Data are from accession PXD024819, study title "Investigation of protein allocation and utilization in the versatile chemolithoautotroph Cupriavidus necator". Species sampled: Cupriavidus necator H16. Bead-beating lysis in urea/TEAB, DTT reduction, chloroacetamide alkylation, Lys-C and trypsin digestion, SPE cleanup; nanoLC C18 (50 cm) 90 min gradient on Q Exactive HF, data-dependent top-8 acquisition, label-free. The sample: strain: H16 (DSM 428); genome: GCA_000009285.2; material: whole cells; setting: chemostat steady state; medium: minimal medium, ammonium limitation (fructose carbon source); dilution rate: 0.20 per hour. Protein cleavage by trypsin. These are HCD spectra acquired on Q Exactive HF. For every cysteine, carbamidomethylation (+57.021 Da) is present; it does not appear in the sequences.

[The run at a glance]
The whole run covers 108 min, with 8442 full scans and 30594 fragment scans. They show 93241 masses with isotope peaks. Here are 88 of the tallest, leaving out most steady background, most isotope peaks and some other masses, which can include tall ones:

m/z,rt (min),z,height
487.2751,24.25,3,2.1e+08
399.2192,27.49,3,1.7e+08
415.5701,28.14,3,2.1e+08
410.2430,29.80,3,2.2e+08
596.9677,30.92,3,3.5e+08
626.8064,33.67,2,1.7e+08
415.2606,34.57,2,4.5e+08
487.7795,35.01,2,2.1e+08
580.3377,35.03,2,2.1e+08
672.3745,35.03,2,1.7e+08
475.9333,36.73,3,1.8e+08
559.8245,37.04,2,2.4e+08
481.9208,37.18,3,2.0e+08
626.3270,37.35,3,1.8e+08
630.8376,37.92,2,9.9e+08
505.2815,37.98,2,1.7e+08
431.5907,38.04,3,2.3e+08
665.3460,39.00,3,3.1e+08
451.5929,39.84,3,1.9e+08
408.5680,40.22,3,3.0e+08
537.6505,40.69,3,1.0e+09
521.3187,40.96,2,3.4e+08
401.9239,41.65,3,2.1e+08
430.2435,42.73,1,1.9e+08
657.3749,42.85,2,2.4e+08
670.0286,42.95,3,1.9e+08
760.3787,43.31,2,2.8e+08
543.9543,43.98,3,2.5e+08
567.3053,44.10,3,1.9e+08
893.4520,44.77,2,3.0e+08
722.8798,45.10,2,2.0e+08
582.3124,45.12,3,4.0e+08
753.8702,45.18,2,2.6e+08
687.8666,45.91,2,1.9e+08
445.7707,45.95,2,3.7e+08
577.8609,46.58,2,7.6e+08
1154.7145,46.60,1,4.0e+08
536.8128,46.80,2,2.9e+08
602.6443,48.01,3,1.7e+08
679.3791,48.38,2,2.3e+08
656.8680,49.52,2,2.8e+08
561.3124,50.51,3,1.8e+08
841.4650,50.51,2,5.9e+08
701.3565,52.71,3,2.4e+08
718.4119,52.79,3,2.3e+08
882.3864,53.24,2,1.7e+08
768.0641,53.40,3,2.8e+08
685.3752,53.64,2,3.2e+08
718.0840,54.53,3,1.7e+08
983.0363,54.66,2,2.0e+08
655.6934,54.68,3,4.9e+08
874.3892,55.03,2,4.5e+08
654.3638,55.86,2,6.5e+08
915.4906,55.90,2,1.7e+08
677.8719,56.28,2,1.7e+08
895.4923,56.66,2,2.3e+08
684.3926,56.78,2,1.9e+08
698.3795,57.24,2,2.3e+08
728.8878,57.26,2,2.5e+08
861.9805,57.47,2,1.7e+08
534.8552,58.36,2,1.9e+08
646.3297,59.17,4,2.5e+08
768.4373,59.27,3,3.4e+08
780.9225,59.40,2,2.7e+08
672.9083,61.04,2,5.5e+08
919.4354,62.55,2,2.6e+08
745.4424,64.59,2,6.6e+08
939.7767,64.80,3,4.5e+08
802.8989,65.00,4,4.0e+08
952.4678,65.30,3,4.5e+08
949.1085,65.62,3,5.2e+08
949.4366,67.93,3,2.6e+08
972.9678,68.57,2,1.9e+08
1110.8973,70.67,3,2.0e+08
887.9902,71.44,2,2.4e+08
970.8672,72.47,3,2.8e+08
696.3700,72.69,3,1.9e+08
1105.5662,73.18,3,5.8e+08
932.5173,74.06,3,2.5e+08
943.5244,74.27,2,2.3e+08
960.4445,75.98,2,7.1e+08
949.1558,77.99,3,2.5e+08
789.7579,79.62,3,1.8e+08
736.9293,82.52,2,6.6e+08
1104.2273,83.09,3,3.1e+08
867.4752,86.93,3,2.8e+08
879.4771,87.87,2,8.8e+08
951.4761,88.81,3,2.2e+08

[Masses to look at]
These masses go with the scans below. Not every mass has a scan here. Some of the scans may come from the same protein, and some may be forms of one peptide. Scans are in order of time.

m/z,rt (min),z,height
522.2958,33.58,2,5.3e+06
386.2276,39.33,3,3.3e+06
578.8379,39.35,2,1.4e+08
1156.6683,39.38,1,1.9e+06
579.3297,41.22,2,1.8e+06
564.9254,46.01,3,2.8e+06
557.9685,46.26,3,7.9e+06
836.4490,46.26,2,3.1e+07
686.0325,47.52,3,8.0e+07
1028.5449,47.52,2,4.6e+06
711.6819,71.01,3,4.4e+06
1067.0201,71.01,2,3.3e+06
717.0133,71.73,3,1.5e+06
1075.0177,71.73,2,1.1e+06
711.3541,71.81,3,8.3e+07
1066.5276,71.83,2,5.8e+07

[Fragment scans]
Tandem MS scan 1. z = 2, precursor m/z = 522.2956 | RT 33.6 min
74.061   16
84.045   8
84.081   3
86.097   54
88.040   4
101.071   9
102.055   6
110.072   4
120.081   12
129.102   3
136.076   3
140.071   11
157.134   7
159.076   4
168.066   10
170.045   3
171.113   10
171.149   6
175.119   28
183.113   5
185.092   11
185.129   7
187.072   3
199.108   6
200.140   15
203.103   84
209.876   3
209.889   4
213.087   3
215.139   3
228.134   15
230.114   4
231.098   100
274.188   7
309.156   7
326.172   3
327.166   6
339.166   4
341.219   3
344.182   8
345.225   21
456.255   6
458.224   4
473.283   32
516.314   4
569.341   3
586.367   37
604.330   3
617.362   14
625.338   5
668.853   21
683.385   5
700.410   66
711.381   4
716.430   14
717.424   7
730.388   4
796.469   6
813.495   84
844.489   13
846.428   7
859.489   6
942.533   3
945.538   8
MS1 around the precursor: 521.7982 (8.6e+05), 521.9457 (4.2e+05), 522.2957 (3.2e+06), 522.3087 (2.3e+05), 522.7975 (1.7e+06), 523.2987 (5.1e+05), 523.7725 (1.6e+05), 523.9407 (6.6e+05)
Peak annotations: {"y1+": 175.12, "y2+": 274.19, "y3+": 345.23, "y4+": 473.28, "y5+": 586.37, "y6+": 700.41, "y7+": 813.50, "y8+": 942.53, "b2+": 231.10, "b3+": 344.18, "b4+": 458.22, "y4-NH3+": 456.26, "y5-NH3+": 569.34, "y6-NH3+": 683.39, "y7-NH3+": 796.47, "b2-H2O+": 213.09, "b3-H2O+": 326.17, "a1+": 74.06, "a2+": 203.10, "int AV": 171.11, "int LN-CO": 200.14, "int LN": 228.13, "int LNL": 341.22, "immonium E-H2O": 84.05, "immonium L/I": 86.10, "immonium Q": 101.07, "immonium E": 102.06}
Likeliest peptide: TELNLQAVR
Confidence: 99%
Next best: n/a
From: Phasin (PHA-granule associated protein) (phaP3, Q0K9Q2)

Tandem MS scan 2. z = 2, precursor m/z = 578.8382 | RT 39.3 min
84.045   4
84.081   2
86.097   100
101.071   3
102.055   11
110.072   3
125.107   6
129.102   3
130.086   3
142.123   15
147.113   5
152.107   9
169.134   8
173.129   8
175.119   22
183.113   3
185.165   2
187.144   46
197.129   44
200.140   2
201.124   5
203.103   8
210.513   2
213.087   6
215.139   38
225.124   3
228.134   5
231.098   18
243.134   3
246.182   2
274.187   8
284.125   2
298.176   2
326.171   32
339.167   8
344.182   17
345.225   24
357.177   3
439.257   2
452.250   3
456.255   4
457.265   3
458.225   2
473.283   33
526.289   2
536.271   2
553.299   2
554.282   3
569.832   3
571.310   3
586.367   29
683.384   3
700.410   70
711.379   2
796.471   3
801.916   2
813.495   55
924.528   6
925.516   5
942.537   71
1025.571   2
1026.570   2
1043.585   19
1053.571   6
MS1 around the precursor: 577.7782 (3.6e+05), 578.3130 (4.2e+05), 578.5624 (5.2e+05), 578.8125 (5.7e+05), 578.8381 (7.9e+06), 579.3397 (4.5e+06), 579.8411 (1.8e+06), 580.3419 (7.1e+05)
Relative to scan 1, the neutral mass is about 113.09 Da heavier. Recurring here: that scan's y1+, y2+, y3+, y4+, y5+, y6+, y7+ and y8+. Shifted by that mass: that scan's b2+ to 344.18 (b3+ here), b3+ to 457.27 (b4+ here), b4+ to 571.31 (b5+ here).
Peak annotations: {"y1+": 175.12, "y2+": 274.19, "y3+": 345.23, "y4+": 473.28, "y5+": 586.37, "y6+": 700.41, "y7+": 813.50, "y8+": 942.54, "y9+": 1043.59, "b2+": 215.14, "b3+": 344.18, "b4+": 457.27, "b5+": 571.31, "y4-NH3+": 456.26, "y6-NH3+": 683.38, "y7-NH3+": 796.47, "y8-H2O+": 924.53, "y8-NH3+": 925.52, "y9-H2O+": 1025.57, "b2-H2O+": 197.13, "b3-H2O+": 326.17, "b4-H2O+": 439.26, "b5-H2O+": 553.30, "b5-NH3+": 554.28, "a2+": 187.14, "p-H2O++": 569.83, "int LN-CO": 200.14, "int TE-CO": 203.10, "int TE-H2O": 213.09, "int EL-H2O": 225.12, "int LN": 228.13, "int TE": 231.10, "int EL": 243.13, "int ELN-H2O": 339.17, "int ELN": 357.18, "int TELN": 458.23, "immonium E-H2O": 84.05, "immonium L/I": 86.10, "immonium Q": 101.07, "immonium E": 102.06, "y9-H2O+ isotope": 1026.57}
Likeliest peptide: LTELNLQAVR
Confidence: 99%
Next best: n/a
From: Phasin (PHA-granule associated protein) (phaP3, Q0K9Q2)

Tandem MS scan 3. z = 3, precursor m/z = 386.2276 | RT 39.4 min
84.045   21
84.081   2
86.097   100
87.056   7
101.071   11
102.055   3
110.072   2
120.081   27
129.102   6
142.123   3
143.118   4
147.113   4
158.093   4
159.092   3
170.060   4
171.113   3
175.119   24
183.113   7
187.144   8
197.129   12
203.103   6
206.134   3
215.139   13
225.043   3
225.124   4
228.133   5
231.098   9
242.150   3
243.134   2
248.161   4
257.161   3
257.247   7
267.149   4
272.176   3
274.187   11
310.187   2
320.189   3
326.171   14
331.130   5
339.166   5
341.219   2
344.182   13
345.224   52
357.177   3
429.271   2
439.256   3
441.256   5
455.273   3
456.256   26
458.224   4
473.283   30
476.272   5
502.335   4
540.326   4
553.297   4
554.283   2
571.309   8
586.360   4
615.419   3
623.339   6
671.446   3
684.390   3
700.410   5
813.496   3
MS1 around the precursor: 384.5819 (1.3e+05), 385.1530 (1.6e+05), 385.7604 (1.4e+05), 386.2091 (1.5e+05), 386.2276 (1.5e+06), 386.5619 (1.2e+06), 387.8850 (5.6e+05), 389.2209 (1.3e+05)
The same neutral mass as scan 2, in a different charge state and at about the same time. Shared peaks include that scan's b3+, b5+, y1+, y2+, y3+, y4+, y6+ and y7+.
Peak annotations: {"y1+": 175.12, "y2+": 274.19, "y3+": 345.22, "y4+": 473.28, "y6+": 700.41, "y7+": 813.50, "b2+": 215.14, "b3+": 344.18, "b5+": 571.31, "b6+": 684.39, "y1-NH3+": 158.09, "y2-NH3+": 257.16, "y4-H2O+": 455.27, "y4-NH3+": 456.26, "b2-H2O+": 197.13, "b3-H2O+": 326.17, "b4-H2O+": 439.26, "b5-H2O+": 553.30, "b5-NH3+": 554.28, "a2+": 187.14, "int AV-CO": 143.12, "int AV": 171.11, "int TE-CO": 203.10, "int EL-H2O": 225.12, "int LN": 228.13, "int TE": 231.10, "int LQ": 242.15, "int EL": 243.13, "int ELN-H2O": 339.17, "int LNL": 341.22, "int ELN": 357.18, "int TELN": 458.22, "immonium E-H2O": 84.05, "immonium L/I": 86.10, "immonium N": 87.06, "immonium Q": 101.07, "immonium E": 102.06}
Likeliest peptide: LTELNLQAVR
Confidence: 99%
Next best: n/a
From: Phasin (PHA-granule associated protein) (phaP3, Q0K9Q2)

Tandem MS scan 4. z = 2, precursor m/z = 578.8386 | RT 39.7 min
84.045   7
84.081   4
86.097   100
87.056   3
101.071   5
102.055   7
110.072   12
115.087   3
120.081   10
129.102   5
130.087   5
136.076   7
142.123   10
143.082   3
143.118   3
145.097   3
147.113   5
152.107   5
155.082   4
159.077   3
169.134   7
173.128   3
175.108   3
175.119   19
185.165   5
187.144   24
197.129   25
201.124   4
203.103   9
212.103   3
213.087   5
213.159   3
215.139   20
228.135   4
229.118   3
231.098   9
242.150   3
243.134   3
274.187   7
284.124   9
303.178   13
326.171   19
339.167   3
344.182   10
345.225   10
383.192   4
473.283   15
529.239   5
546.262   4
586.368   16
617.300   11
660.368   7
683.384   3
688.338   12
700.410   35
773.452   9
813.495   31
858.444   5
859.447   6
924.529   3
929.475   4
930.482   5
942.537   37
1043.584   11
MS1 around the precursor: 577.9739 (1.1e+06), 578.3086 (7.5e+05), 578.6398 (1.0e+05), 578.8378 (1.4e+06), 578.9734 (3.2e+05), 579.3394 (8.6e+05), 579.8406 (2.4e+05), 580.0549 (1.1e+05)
The same precursor as scan 2 and at about the same time. Shared peaks include that scan's y2+, y3+, y4+, y5+, y6+, y7+, y8+ and y9+.
Peak annotations: {"y1+": 175.12, "y2+": 274.19, "y3+": 345.23, "y4+": 473.28, "y5+": 586.37, "y6+": 700.41, "y7+": 813.50, "y8+": 942.54, "y9+": 1043.58, "b2+": 215.14, "b3+": 344.18, "y6-NH3+": 683.38, "y8-H2O+": 924.53, "b2-H2O+": 197.13, "b3-H2O+": 326.17, "a2+": 187.14, "int TE-H2O": 213.09, "int LN": 228.14, "int TE": 231.10, "int LQ": 242.15, "int EL": 243.13, "immonium E-H2O": 84.05, "immonium L/I": 86.10, "immonium N": 87.06, "immonium Q": 101.07, "immonium E": 102.06}
Likeliest peptide: LTELNLQAVR
Confidence: 99%
Next best: n/a
From: Phasin (PHA-granule associated protein) (phaP3, Q0K9Q2)
Likely interfering peptide: TTTTVNLAAGLAAQDQR [z=3] - b2+ 203.10, y2+ 303.18, y4+ 546.26, y5+ 617.30, y6+ 688.34, y8+ 858.44, y9+ 929.48

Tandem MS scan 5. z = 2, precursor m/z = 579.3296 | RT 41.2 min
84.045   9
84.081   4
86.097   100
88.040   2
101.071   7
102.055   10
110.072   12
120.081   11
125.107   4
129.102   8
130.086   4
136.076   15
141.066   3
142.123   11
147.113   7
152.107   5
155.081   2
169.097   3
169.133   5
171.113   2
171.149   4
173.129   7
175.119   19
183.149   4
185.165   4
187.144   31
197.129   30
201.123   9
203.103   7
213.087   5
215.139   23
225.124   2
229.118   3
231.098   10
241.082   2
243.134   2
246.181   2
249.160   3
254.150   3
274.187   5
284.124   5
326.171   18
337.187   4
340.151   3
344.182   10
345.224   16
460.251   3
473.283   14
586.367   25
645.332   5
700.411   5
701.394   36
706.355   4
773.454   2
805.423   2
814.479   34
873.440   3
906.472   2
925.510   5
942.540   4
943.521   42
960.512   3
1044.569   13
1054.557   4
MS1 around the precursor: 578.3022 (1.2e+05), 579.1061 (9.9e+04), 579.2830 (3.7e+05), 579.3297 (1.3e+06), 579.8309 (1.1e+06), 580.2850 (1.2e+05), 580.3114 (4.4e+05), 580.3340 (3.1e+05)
Compared with scan 4, this peptide measures about 0.98 Da heavier. Shared peaks include scan 4's b2+, b3+, y1+, y2+, y3+, y4+ and y5+. Moved by the same mass: that scan's y6+ to 701.39, y7+ to 814.48, y8+ to 943.52, y9+ to 1044.57.
Peak annotations: {"y1+": 175.12, "y2+": 274.19, "y3+": 345.22, "y4+": 473.28, "y5+": 586.37, "y6+": 701.39, "y7+": 814.48, "y8+": 943.52, "y9+": 1044.57, "b2+": 215.14, "b3+": 344.18, "y8-H2O+": 925.51, "b2-H2O+": 197.13, "b3-H2O+": 326.17, "a2+": 187.14, "int AV": 171.11, "int LN(deam)-CO": 201.12, "int TE-CO": 203.10, "int TE-H2O": 213.09, "int EL-H2O": 225.12, "int LN(deam)": 229.12, "int TE": 231.10, "int EL": 243.13, "immonium E-H2O": 84.05, "immonium L/I": 86.10, "immonium Q": 101.07, "immonium E": 102.06}
Likeliest peptide: LTELN(deam)LQAVR
Confidence: 99%
Next best: n/a
From: Phasin (PHA-granule associated protein) (phaP3, Q0K9Q2)

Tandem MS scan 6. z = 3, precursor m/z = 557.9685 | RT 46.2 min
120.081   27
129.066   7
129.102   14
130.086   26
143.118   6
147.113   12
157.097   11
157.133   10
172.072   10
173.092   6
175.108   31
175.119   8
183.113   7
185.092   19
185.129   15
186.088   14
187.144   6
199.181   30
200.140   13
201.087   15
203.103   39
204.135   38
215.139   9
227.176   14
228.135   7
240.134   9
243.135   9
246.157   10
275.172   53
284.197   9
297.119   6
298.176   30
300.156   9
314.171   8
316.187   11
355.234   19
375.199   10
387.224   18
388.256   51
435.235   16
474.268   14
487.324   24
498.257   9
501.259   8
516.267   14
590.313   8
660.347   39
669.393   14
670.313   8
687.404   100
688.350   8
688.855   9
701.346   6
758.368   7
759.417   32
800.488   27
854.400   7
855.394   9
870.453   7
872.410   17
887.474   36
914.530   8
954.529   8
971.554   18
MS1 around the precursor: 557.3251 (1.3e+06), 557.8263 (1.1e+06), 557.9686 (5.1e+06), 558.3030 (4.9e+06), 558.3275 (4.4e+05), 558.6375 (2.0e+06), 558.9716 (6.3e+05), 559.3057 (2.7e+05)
Peak annotations: {"y1+": 147.11, "y2+": 204.14, "y3+": 275.17, "y4+": 388.26, "y5+": 487.32, "y7+": 687.40, "y8+": 800.49, "y9+": 914.53, "y10+": 971.55, "b2+": 203.10, "b3+": 316.19, "b4+": 387.22, "b5+": 516.27, "b7+": 701.35, "b8+": 758.37, "b9+": 872.41, "y1-H2O+": 129.10, "y1-NH3+": 130.09, "y7-H2O+": 669.39, "y10-NH3+": 954.53, "b2-H2O+": 185.09, "b3-H2O+": 298.18, "b5-H2O+": 498.26, "b9-H2O+": 854.40, "a2+": 175.11, "int AG": 129.07, "int LA-CO": 157.13, "int GN": 172.07, "int AE-CO": 173.09, "int LA": 185.13, "int GQ": 186.09, "int TL-CO": 187.14, "int NI-CO": 200.14, "int AE": 201.09, "int TL": 215.14, "int NI": 228.14, "int IE": 243.14, "int AVL": 284.20, "int EAV": 300.16, "int LAE": 314.17}
Likeliest peptide: TTLAEGQGNIEAVLAGK
Confidence: 99%
Next best: n/a
From: Phasin (PHA-granule associated protein) (phaP3, Q0K9Q2)
Likely interfering peptide: LLQVWVEAR [z=2] - y1+ 175.12, b2+ 227.18, y2+ 246.16, b3+ 355.23, y3+ 375.20, y4+ 474.27, y5+ 660.35, y6+ 759.42, y7+ 887.47

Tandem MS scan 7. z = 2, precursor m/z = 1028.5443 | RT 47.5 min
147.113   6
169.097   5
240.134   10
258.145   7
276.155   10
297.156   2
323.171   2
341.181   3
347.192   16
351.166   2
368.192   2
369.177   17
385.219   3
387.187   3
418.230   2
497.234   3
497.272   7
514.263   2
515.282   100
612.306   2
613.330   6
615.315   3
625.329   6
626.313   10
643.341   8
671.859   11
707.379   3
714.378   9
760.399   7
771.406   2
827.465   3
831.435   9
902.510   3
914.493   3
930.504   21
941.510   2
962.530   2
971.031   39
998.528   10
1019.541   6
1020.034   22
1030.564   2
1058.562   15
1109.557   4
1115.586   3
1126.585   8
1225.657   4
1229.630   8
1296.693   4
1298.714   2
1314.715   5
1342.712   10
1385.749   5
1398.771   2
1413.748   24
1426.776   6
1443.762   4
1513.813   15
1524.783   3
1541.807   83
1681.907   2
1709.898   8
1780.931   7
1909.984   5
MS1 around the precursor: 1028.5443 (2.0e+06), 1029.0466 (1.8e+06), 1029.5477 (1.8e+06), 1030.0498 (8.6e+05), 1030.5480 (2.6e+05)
Peak annotations: {"y1+": 147.11, "y2+": 276.16, "y3+": 347.19, "y4+": 418.23, "y5+": 515.28, "y6+": 643.34, "y7+": 714.38, "y8+": 827.47, "y9+": 941.51, "y10+": 998.53, "y11+": 1126.59, "y12+": 1225.66, "y13+": 1296.69, "y14+": 1443.76, "y17++": 914.49, "y18++": 971.03, "b3+": 385.22, "b4+": 514.26, "b5+": 613.33, "b6+": 760.40, "b7+": 831.44, "b8+": 930.50, "b9+": 1058.56, "b10+": 1115.59, "b11+": 1229.63, "b11++": 615.32, "b12+": 1342.71, "b12++": 671.86, "b13+": 1413.75, "b13++": 707.38, "b14+": 1541.81, "b14++": 771.41, "b16+": 1709.90, "b17+": 1780.93, "b18+": 1909.98, "y2-H2O+": 258.15, "y5-H2O+": 497.27, "y6-H2O+": 625.33, "y6-NH3+": 626.31, "y11-NH3+": 1109.56, "b3-NH3+": 368.19, "b4-NH3+": 497.23, "b14-NH3+": 1524.78, "a8+": 902.51, "a9+": 1030.56, "a12+": 1314.72, "a13+": 1385.75, "a14+": 1513.81, "a16+": 1681.91, "p-H2O++": 1019.54, "p-NH3++": 1020.03, "int PA": 169.10, "int PAA": 240.13, "int AQP": 297.16, "int PAAE": 369.18}
Likeliest peptide: DLREVFAVQGNLAQPAAEK
Confidence: 99%
Next best: n/a
From: Phasin (PHA-granule associated protein) (phaP3, Q0K9Q2)

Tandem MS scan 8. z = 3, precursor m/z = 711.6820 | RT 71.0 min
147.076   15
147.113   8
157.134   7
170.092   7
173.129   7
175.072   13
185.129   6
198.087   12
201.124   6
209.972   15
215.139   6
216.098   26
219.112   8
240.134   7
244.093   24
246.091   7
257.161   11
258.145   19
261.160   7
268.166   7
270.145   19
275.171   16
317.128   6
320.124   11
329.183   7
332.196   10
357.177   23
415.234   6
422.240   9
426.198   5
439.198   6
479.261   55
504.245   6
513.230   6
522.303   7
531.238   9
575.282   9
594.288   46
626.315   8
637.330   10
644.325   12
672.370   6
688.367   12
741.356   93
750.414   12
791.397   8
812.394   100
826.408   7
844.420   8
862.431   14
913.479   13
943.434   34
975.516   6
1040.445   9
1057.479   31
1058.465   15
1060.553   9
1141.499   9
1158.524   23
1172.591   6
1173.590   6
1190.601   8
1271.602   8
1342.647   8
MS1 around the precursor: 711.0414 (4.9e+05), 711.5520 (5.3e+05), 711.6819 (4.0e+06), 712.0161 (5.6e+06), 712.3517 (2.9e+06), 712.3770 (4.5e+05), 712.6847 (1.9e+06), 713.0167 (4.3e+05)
Peak annotations: {"y1+": 147.11, "y2+": 275.17, "y3+": 422.24, "y4+": 479.26, "y4++": 240.13, "y5+": 594.29, "y6+": 741.36, "y7+": 812.39, "y8+": 943.43, "y9+": 1057.48, "y10+": 1158.52, "y11+": 1271.60, "y12+": 1342.65, "b2+": 175.07, "b5+": 531.24, "b6+": 644.33, "b7+": 791.40, "b8+": 862.43, "b9+": 975.52, "b11+": 1190.60, "y2-H2O+": 257.16, "y2-NH3+": 258.15, "y9-NH3+": 1040.45, "y10-NH3+": 1141.50, "b3-H2O+": 270.15, "b5-H2O+": 513.23, "b6-H2O+": 626.32, "b8-H2O+": 844.42, "b11-H2O+": 1172.59, "a2+": 147.08, "int AL-CO": 157.13, "int SL-CO": 173.13, "int AL": 185.13, "int TN-H2O": 198.09, "int SL": 201.12, "int LT": 215.14, "int TN": 216.10, "int FA": 219.11, "int N(deam)Q": 244.09, "int NM": 246.09, "int LF": 261.16, "int NMA": 317.13, "int FDG": 320.12, "int LTN": 329.18, "int LFA": 332.20, "int LN(deam)Q": 357.18, "int N(deam)QLF": 504.25, "b11-H2O+ isotope": 1173.59}
Likeliest peptide: SSLN(deam)QLFALTNMAFDGFQK
Confidence: 90%
Next best: SSLNQ(deam)LFALTNMAFDGFQK (confidence 5%)
From: Phasin (PHA-granule associated protein) (phaP3, Q0K9Q2)

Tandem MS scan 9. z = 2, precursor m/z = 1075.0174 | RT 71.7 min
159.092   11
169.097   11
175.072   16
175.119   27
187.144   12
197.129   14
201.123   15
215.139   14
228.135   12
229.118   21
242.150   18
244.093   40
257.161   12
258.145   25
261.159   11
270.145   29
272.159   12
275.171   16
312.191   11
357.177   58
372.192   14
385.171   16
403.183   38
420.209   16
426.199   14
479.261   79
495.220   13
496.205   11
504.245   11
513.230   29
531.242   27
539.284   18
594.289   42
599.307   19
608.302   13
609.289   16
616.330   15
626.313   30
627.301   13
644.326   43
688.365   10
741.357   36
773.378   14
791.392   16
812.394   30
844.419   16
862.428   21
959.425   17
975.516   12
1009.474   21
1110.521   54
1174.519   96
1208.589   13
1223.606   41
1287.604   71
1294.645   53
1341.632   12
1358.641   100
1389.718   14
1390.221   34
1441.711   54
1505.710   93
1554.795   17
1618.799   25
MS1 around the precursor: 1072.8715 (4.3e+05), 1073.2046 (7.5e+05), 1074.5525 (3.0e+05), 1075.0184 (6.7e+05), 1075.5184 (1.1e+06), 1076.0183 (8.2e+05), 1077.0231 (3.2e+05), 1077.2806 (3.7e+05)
Compared with scan 8, this peptide measures about 16.00 Da heavier. Shared peaks include that scan's b7+, b8+, b9+, y2+, y4+, y5+, y6+ and y7+. Moved by the same mass: that scan's y8+ to 959.43, y10+ to 1174.52, y11+ to 1287.60, y12+ to 1358.64.
Peak annotations: {"y2+": 275.17, "y4+": 479.26, "y5+": 594.29, "y6+": 741.36, "y7+": 812.39, "y8+": 959.43, "y10+": 1174.52, "y11+": 1287.60, "y12+": 1358.64, "y13+": 1505.71, "y14+": 1618.80, "b2+": 175.07, "b4+": 403.18, "b5+": 531.24, "b6+": 644.33, "b7+": 791.39, "b8+": 862.43, "b9+": 975.52, "y2-H2O+": 257.16, "y2-NH3+": 258.15, "y9-CH4SO+": 1009.47, "y10-CH4SO+": 1110.52, "y11-CH4SO+": 1223.61, "y12-CH4SO+": 1294.65, "y13-CH4SO+": 1441.71, "y14-CH4SO+": 1554.80, "b3-H2O+": 270.15, "b4-H2O+": 385.17, "b5-H2O+": 513.23, "b6-H2O+": 626.31, "b6-NH3+": 627.30, "b7-H2O+": 773.38, "b8-H2O+": 844.42, "a6+": 616.33, "int LT-CO": 187.14, "int LT-H2O": 197.13, "int SL": 201.12, "int LT": 215.14, "int LN(deam)": 229.12, "int QL": 242.15, "int N(deam)Q": 244.09, "int LF": 261.16, "int LN(deam)Q": 357.18, "int N(deam)QLF": 504.25}
Likeliest peptide: SSLN(deam)QLFALTNM(ox)AFDGFQK
Confidence: 99%
Next best: n/a
From: Phasin (PHA-granule associated protein) (phaP3, Q0K9Q2)

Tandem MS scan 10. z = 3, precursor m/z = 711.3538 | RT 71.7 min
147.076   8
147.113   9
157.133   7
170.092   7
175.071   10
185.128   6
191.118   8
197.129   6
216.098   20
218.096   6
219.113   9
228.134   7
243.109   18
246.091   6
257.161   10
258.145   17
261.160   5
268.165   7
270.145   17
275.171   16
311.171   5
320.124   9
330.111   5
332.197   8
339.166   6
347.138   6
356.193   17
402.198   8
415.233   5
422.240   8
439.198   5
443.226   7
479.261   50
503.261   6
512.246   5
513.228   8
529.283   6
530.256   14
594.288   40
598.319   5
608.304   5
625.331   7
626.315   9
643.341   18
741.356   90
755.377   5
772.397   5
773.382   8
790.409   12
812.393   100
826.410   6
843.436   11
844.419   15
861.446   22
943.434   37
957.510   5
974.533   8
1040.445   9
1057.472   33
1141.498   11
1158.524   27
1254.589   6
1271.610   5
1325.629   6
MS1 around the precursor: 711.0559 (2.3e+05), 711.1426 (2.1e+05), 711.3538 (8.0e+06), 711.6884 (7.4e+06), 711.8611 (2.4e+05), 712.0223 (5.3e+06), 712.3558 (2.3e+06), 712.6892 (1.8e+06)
Compared with scan 8, the neutral mass is about 0.98 Da lighter. Recurring here: scan 8's y4+, y5+, y6+, y7+, y8+, y9+, y10+ and y11+. Shifted by that mass: scan 8's b5+ to 530.26, b6+ to 643.34, b7+ to 790.41, b8+ to 861.45, b9+ to 974.53.
Peak annotations: {"y1+": 147.11, "y2+": 275.17, "y3+": 422.24, "y4+": 479.26, "y5+": 594.29, "y6+": 741.36, "y7+": 812.39, "y8+": 943.43, "y9+": 1057.47, "y10+": 1158.52, "y11+": 1271.61, "b2+": 175.07, "b4+": 402.20, "b5+": 530.26, "b6+": 643.34, "b7+": 790.41, "b8+": 861.45, "b9+": 974.53, "y2-H2O+": 257.16, "y2-NH3+": 258.15, "y9-NH3+": 1040.45, "y10-NH3+": 1141.50, "y11-NH3+": 1254.59, "y12-NH3+": 1325.63, "b3-H2O+": 270.15, "b5-H2O+": 512.25, "b5-NH3+": 513.23, "b6-H2O+": 625.33, "b6-NH3+": 626.32, "b7-H2O+": 772.40, "b7-NH3+": 773.38, "b8-H2O+": 843.44, "b8-NH3+": 844.42, "b9-NH3+": 957.51, "a2+": 147.08, "int AL-CO": 157.13, "int AL": 185.13, "int FA-CO": 191.12, "int TN": 216.10, "int NM-CO": 218.10, "int FA": 219.11, "int LN": 228.13, "int NQ": 243.11, "int NM": 246.09, "int LF": 261.16, "int FDG": 320.12, "int LFA": 332.20, "int TNM": 347.14, "int LNQ": 356.19, "int SLNQ": 443.23, "int NQLF": 503.26}
Likeliest peptide: SSLNQLFALTNMAFDGFQK
Confidence: 99%
Next best: n/a
From: Phasin (PHA-granule associated protein) (phaP3, Q0K9Q2)

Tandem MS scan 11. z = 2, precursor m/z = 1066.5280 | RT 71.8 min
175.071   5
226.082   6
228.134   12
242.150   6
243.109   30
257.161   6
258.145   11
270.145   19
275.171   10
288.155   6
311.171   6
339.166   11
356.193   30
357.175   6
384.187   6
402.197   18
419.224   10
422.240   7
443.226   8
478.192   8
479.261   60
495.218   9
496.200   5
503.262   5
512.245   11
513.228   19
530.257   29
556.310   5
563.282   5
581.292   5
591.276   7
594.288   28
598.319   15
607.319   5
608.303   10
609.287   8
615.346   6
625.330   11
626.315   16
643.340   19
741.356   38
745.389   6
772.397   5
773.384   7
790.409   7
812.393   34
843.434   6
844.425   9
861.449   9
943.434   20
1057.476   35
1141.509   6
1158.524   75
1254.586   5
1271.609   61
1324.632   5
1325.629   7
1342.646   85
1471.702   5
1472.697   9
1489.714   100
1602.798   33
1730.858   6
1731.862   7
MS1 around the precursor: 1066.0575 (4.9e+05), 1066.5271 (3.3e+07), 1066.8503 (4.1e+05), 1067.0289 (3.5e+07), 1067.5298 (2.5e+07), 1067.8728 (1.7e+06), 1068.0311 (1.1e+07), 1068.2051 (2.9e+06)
The same neutral mass as scan 10, at another charge and at about the same time. Recurring here: scan 10's y4+, y5+, y6+, y7+, y8+, y9+, y10+ and y11+.
Peak annotations: {"y2+": 275.17, "y3+": 422.24, "y4+": 479.26, "y5+": 594.29, "y6+": 741.36, "y7+": 812.39, "y8+": 943.43, "y9+": 1057.48, "y10+": 1158.52, "y11+": 1271.61, "y12+": 1342.65, "y13+": 1489.71, "y14+": 1602.80, "y15+": 1730.86, "b2+": 175.07, "b3+": 288.16, "b4+": 402.20, "b5+": 530.26, "b6+": 643.34, "b7+": 790.41, "b8+": 861.45, "y2-H2O+": 257.16, "y2-NH3+": 258.15, "y11-NH3+": 1254.59, "y12-H2O+": 1324.63, "y12-NH3+": 1325.63, "y13-H2O+": 1471.70, "y13-NH3+": 1472.70, "b3-H2O+": 270.15, "b4-H2O+": 384.19, "b5-H2O+": 512.25, "b5-NH3+": 513.23, "b6-H2O+": 625.33, "b6-NH3+": 626.32, "b7-H2O+": 772.40, "b7-NH3+": 773.38, "b8-H2O+": 843.43, "b8-NH3+": 844.43, "a6+": 615.35, "int LN": 228.13, "int QL": 242.15, "int NQ": 243.11, "int LNQ": 356.19, "int SLNQ": 443.23, "int NQLF": 503.26, "y15+ isotope": 1731.86}
Likeliest peptide: SSLNQLFALTNMAFDGFQK
Confidence: 99%
Next best: n/a
From: Phasin (PHA-granule associated protein) (phaP3, Q0K9Q2)

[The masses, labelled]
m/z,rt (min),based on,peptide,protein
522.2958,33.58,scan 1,TELNLQAVR,phaP3
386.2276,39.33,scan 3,LTELNLQAVR,phaP3
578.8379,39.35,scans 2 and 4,LTELNLQAVR,phaP3
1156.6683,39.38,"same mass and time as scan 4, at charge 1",LTELNLQAVR,phaP3
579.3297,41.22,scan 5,LTELN(deam)LQAVR,phaP3
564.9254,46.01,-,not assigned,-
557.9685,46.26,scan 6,TTLAEGQGNIEAVLAGK,phaP3
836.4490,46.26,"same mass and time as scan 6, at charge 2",TTLAEGQGNIEAVLAGK,phaP3
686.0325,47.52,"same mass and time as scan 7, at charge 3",DLREVFAVQGNLAQPAAEK,phaP3
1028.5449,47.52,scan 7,DLREVFAVQGNLAQPAAEK,phaP3
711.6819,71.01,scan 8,SSLN(deam)QLFALTNMAFDGFQK (site uncertain),phaP3
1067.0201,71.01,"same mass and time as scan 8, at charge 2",SSLN(deam)QLFALTNMAFDGFQK (site uncertain),phaP3
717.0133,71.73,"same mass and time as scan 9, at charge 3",SSLN(deam)QLFALTNM(ox)AFDGFQK,phaP3
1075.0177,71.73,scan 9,SSLN(deam)QLFALTNM(ox)AFDGFQK,phaP3
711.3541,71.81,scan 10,SSLNQLFALTNMAFDGFQK,phaP3
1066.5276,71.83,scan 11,SSLNQLFALTNMAFDGFQK,phaP3

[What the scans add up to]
- Scans 1, 2, 3, 4, 5, 6, 7, 8, 9, 10 and 11: 5 peptides of Phasin (PHA-granule associated protein) (phaP3, Q0K9Q2). These scans cover residues 15-79 of its 185 residues.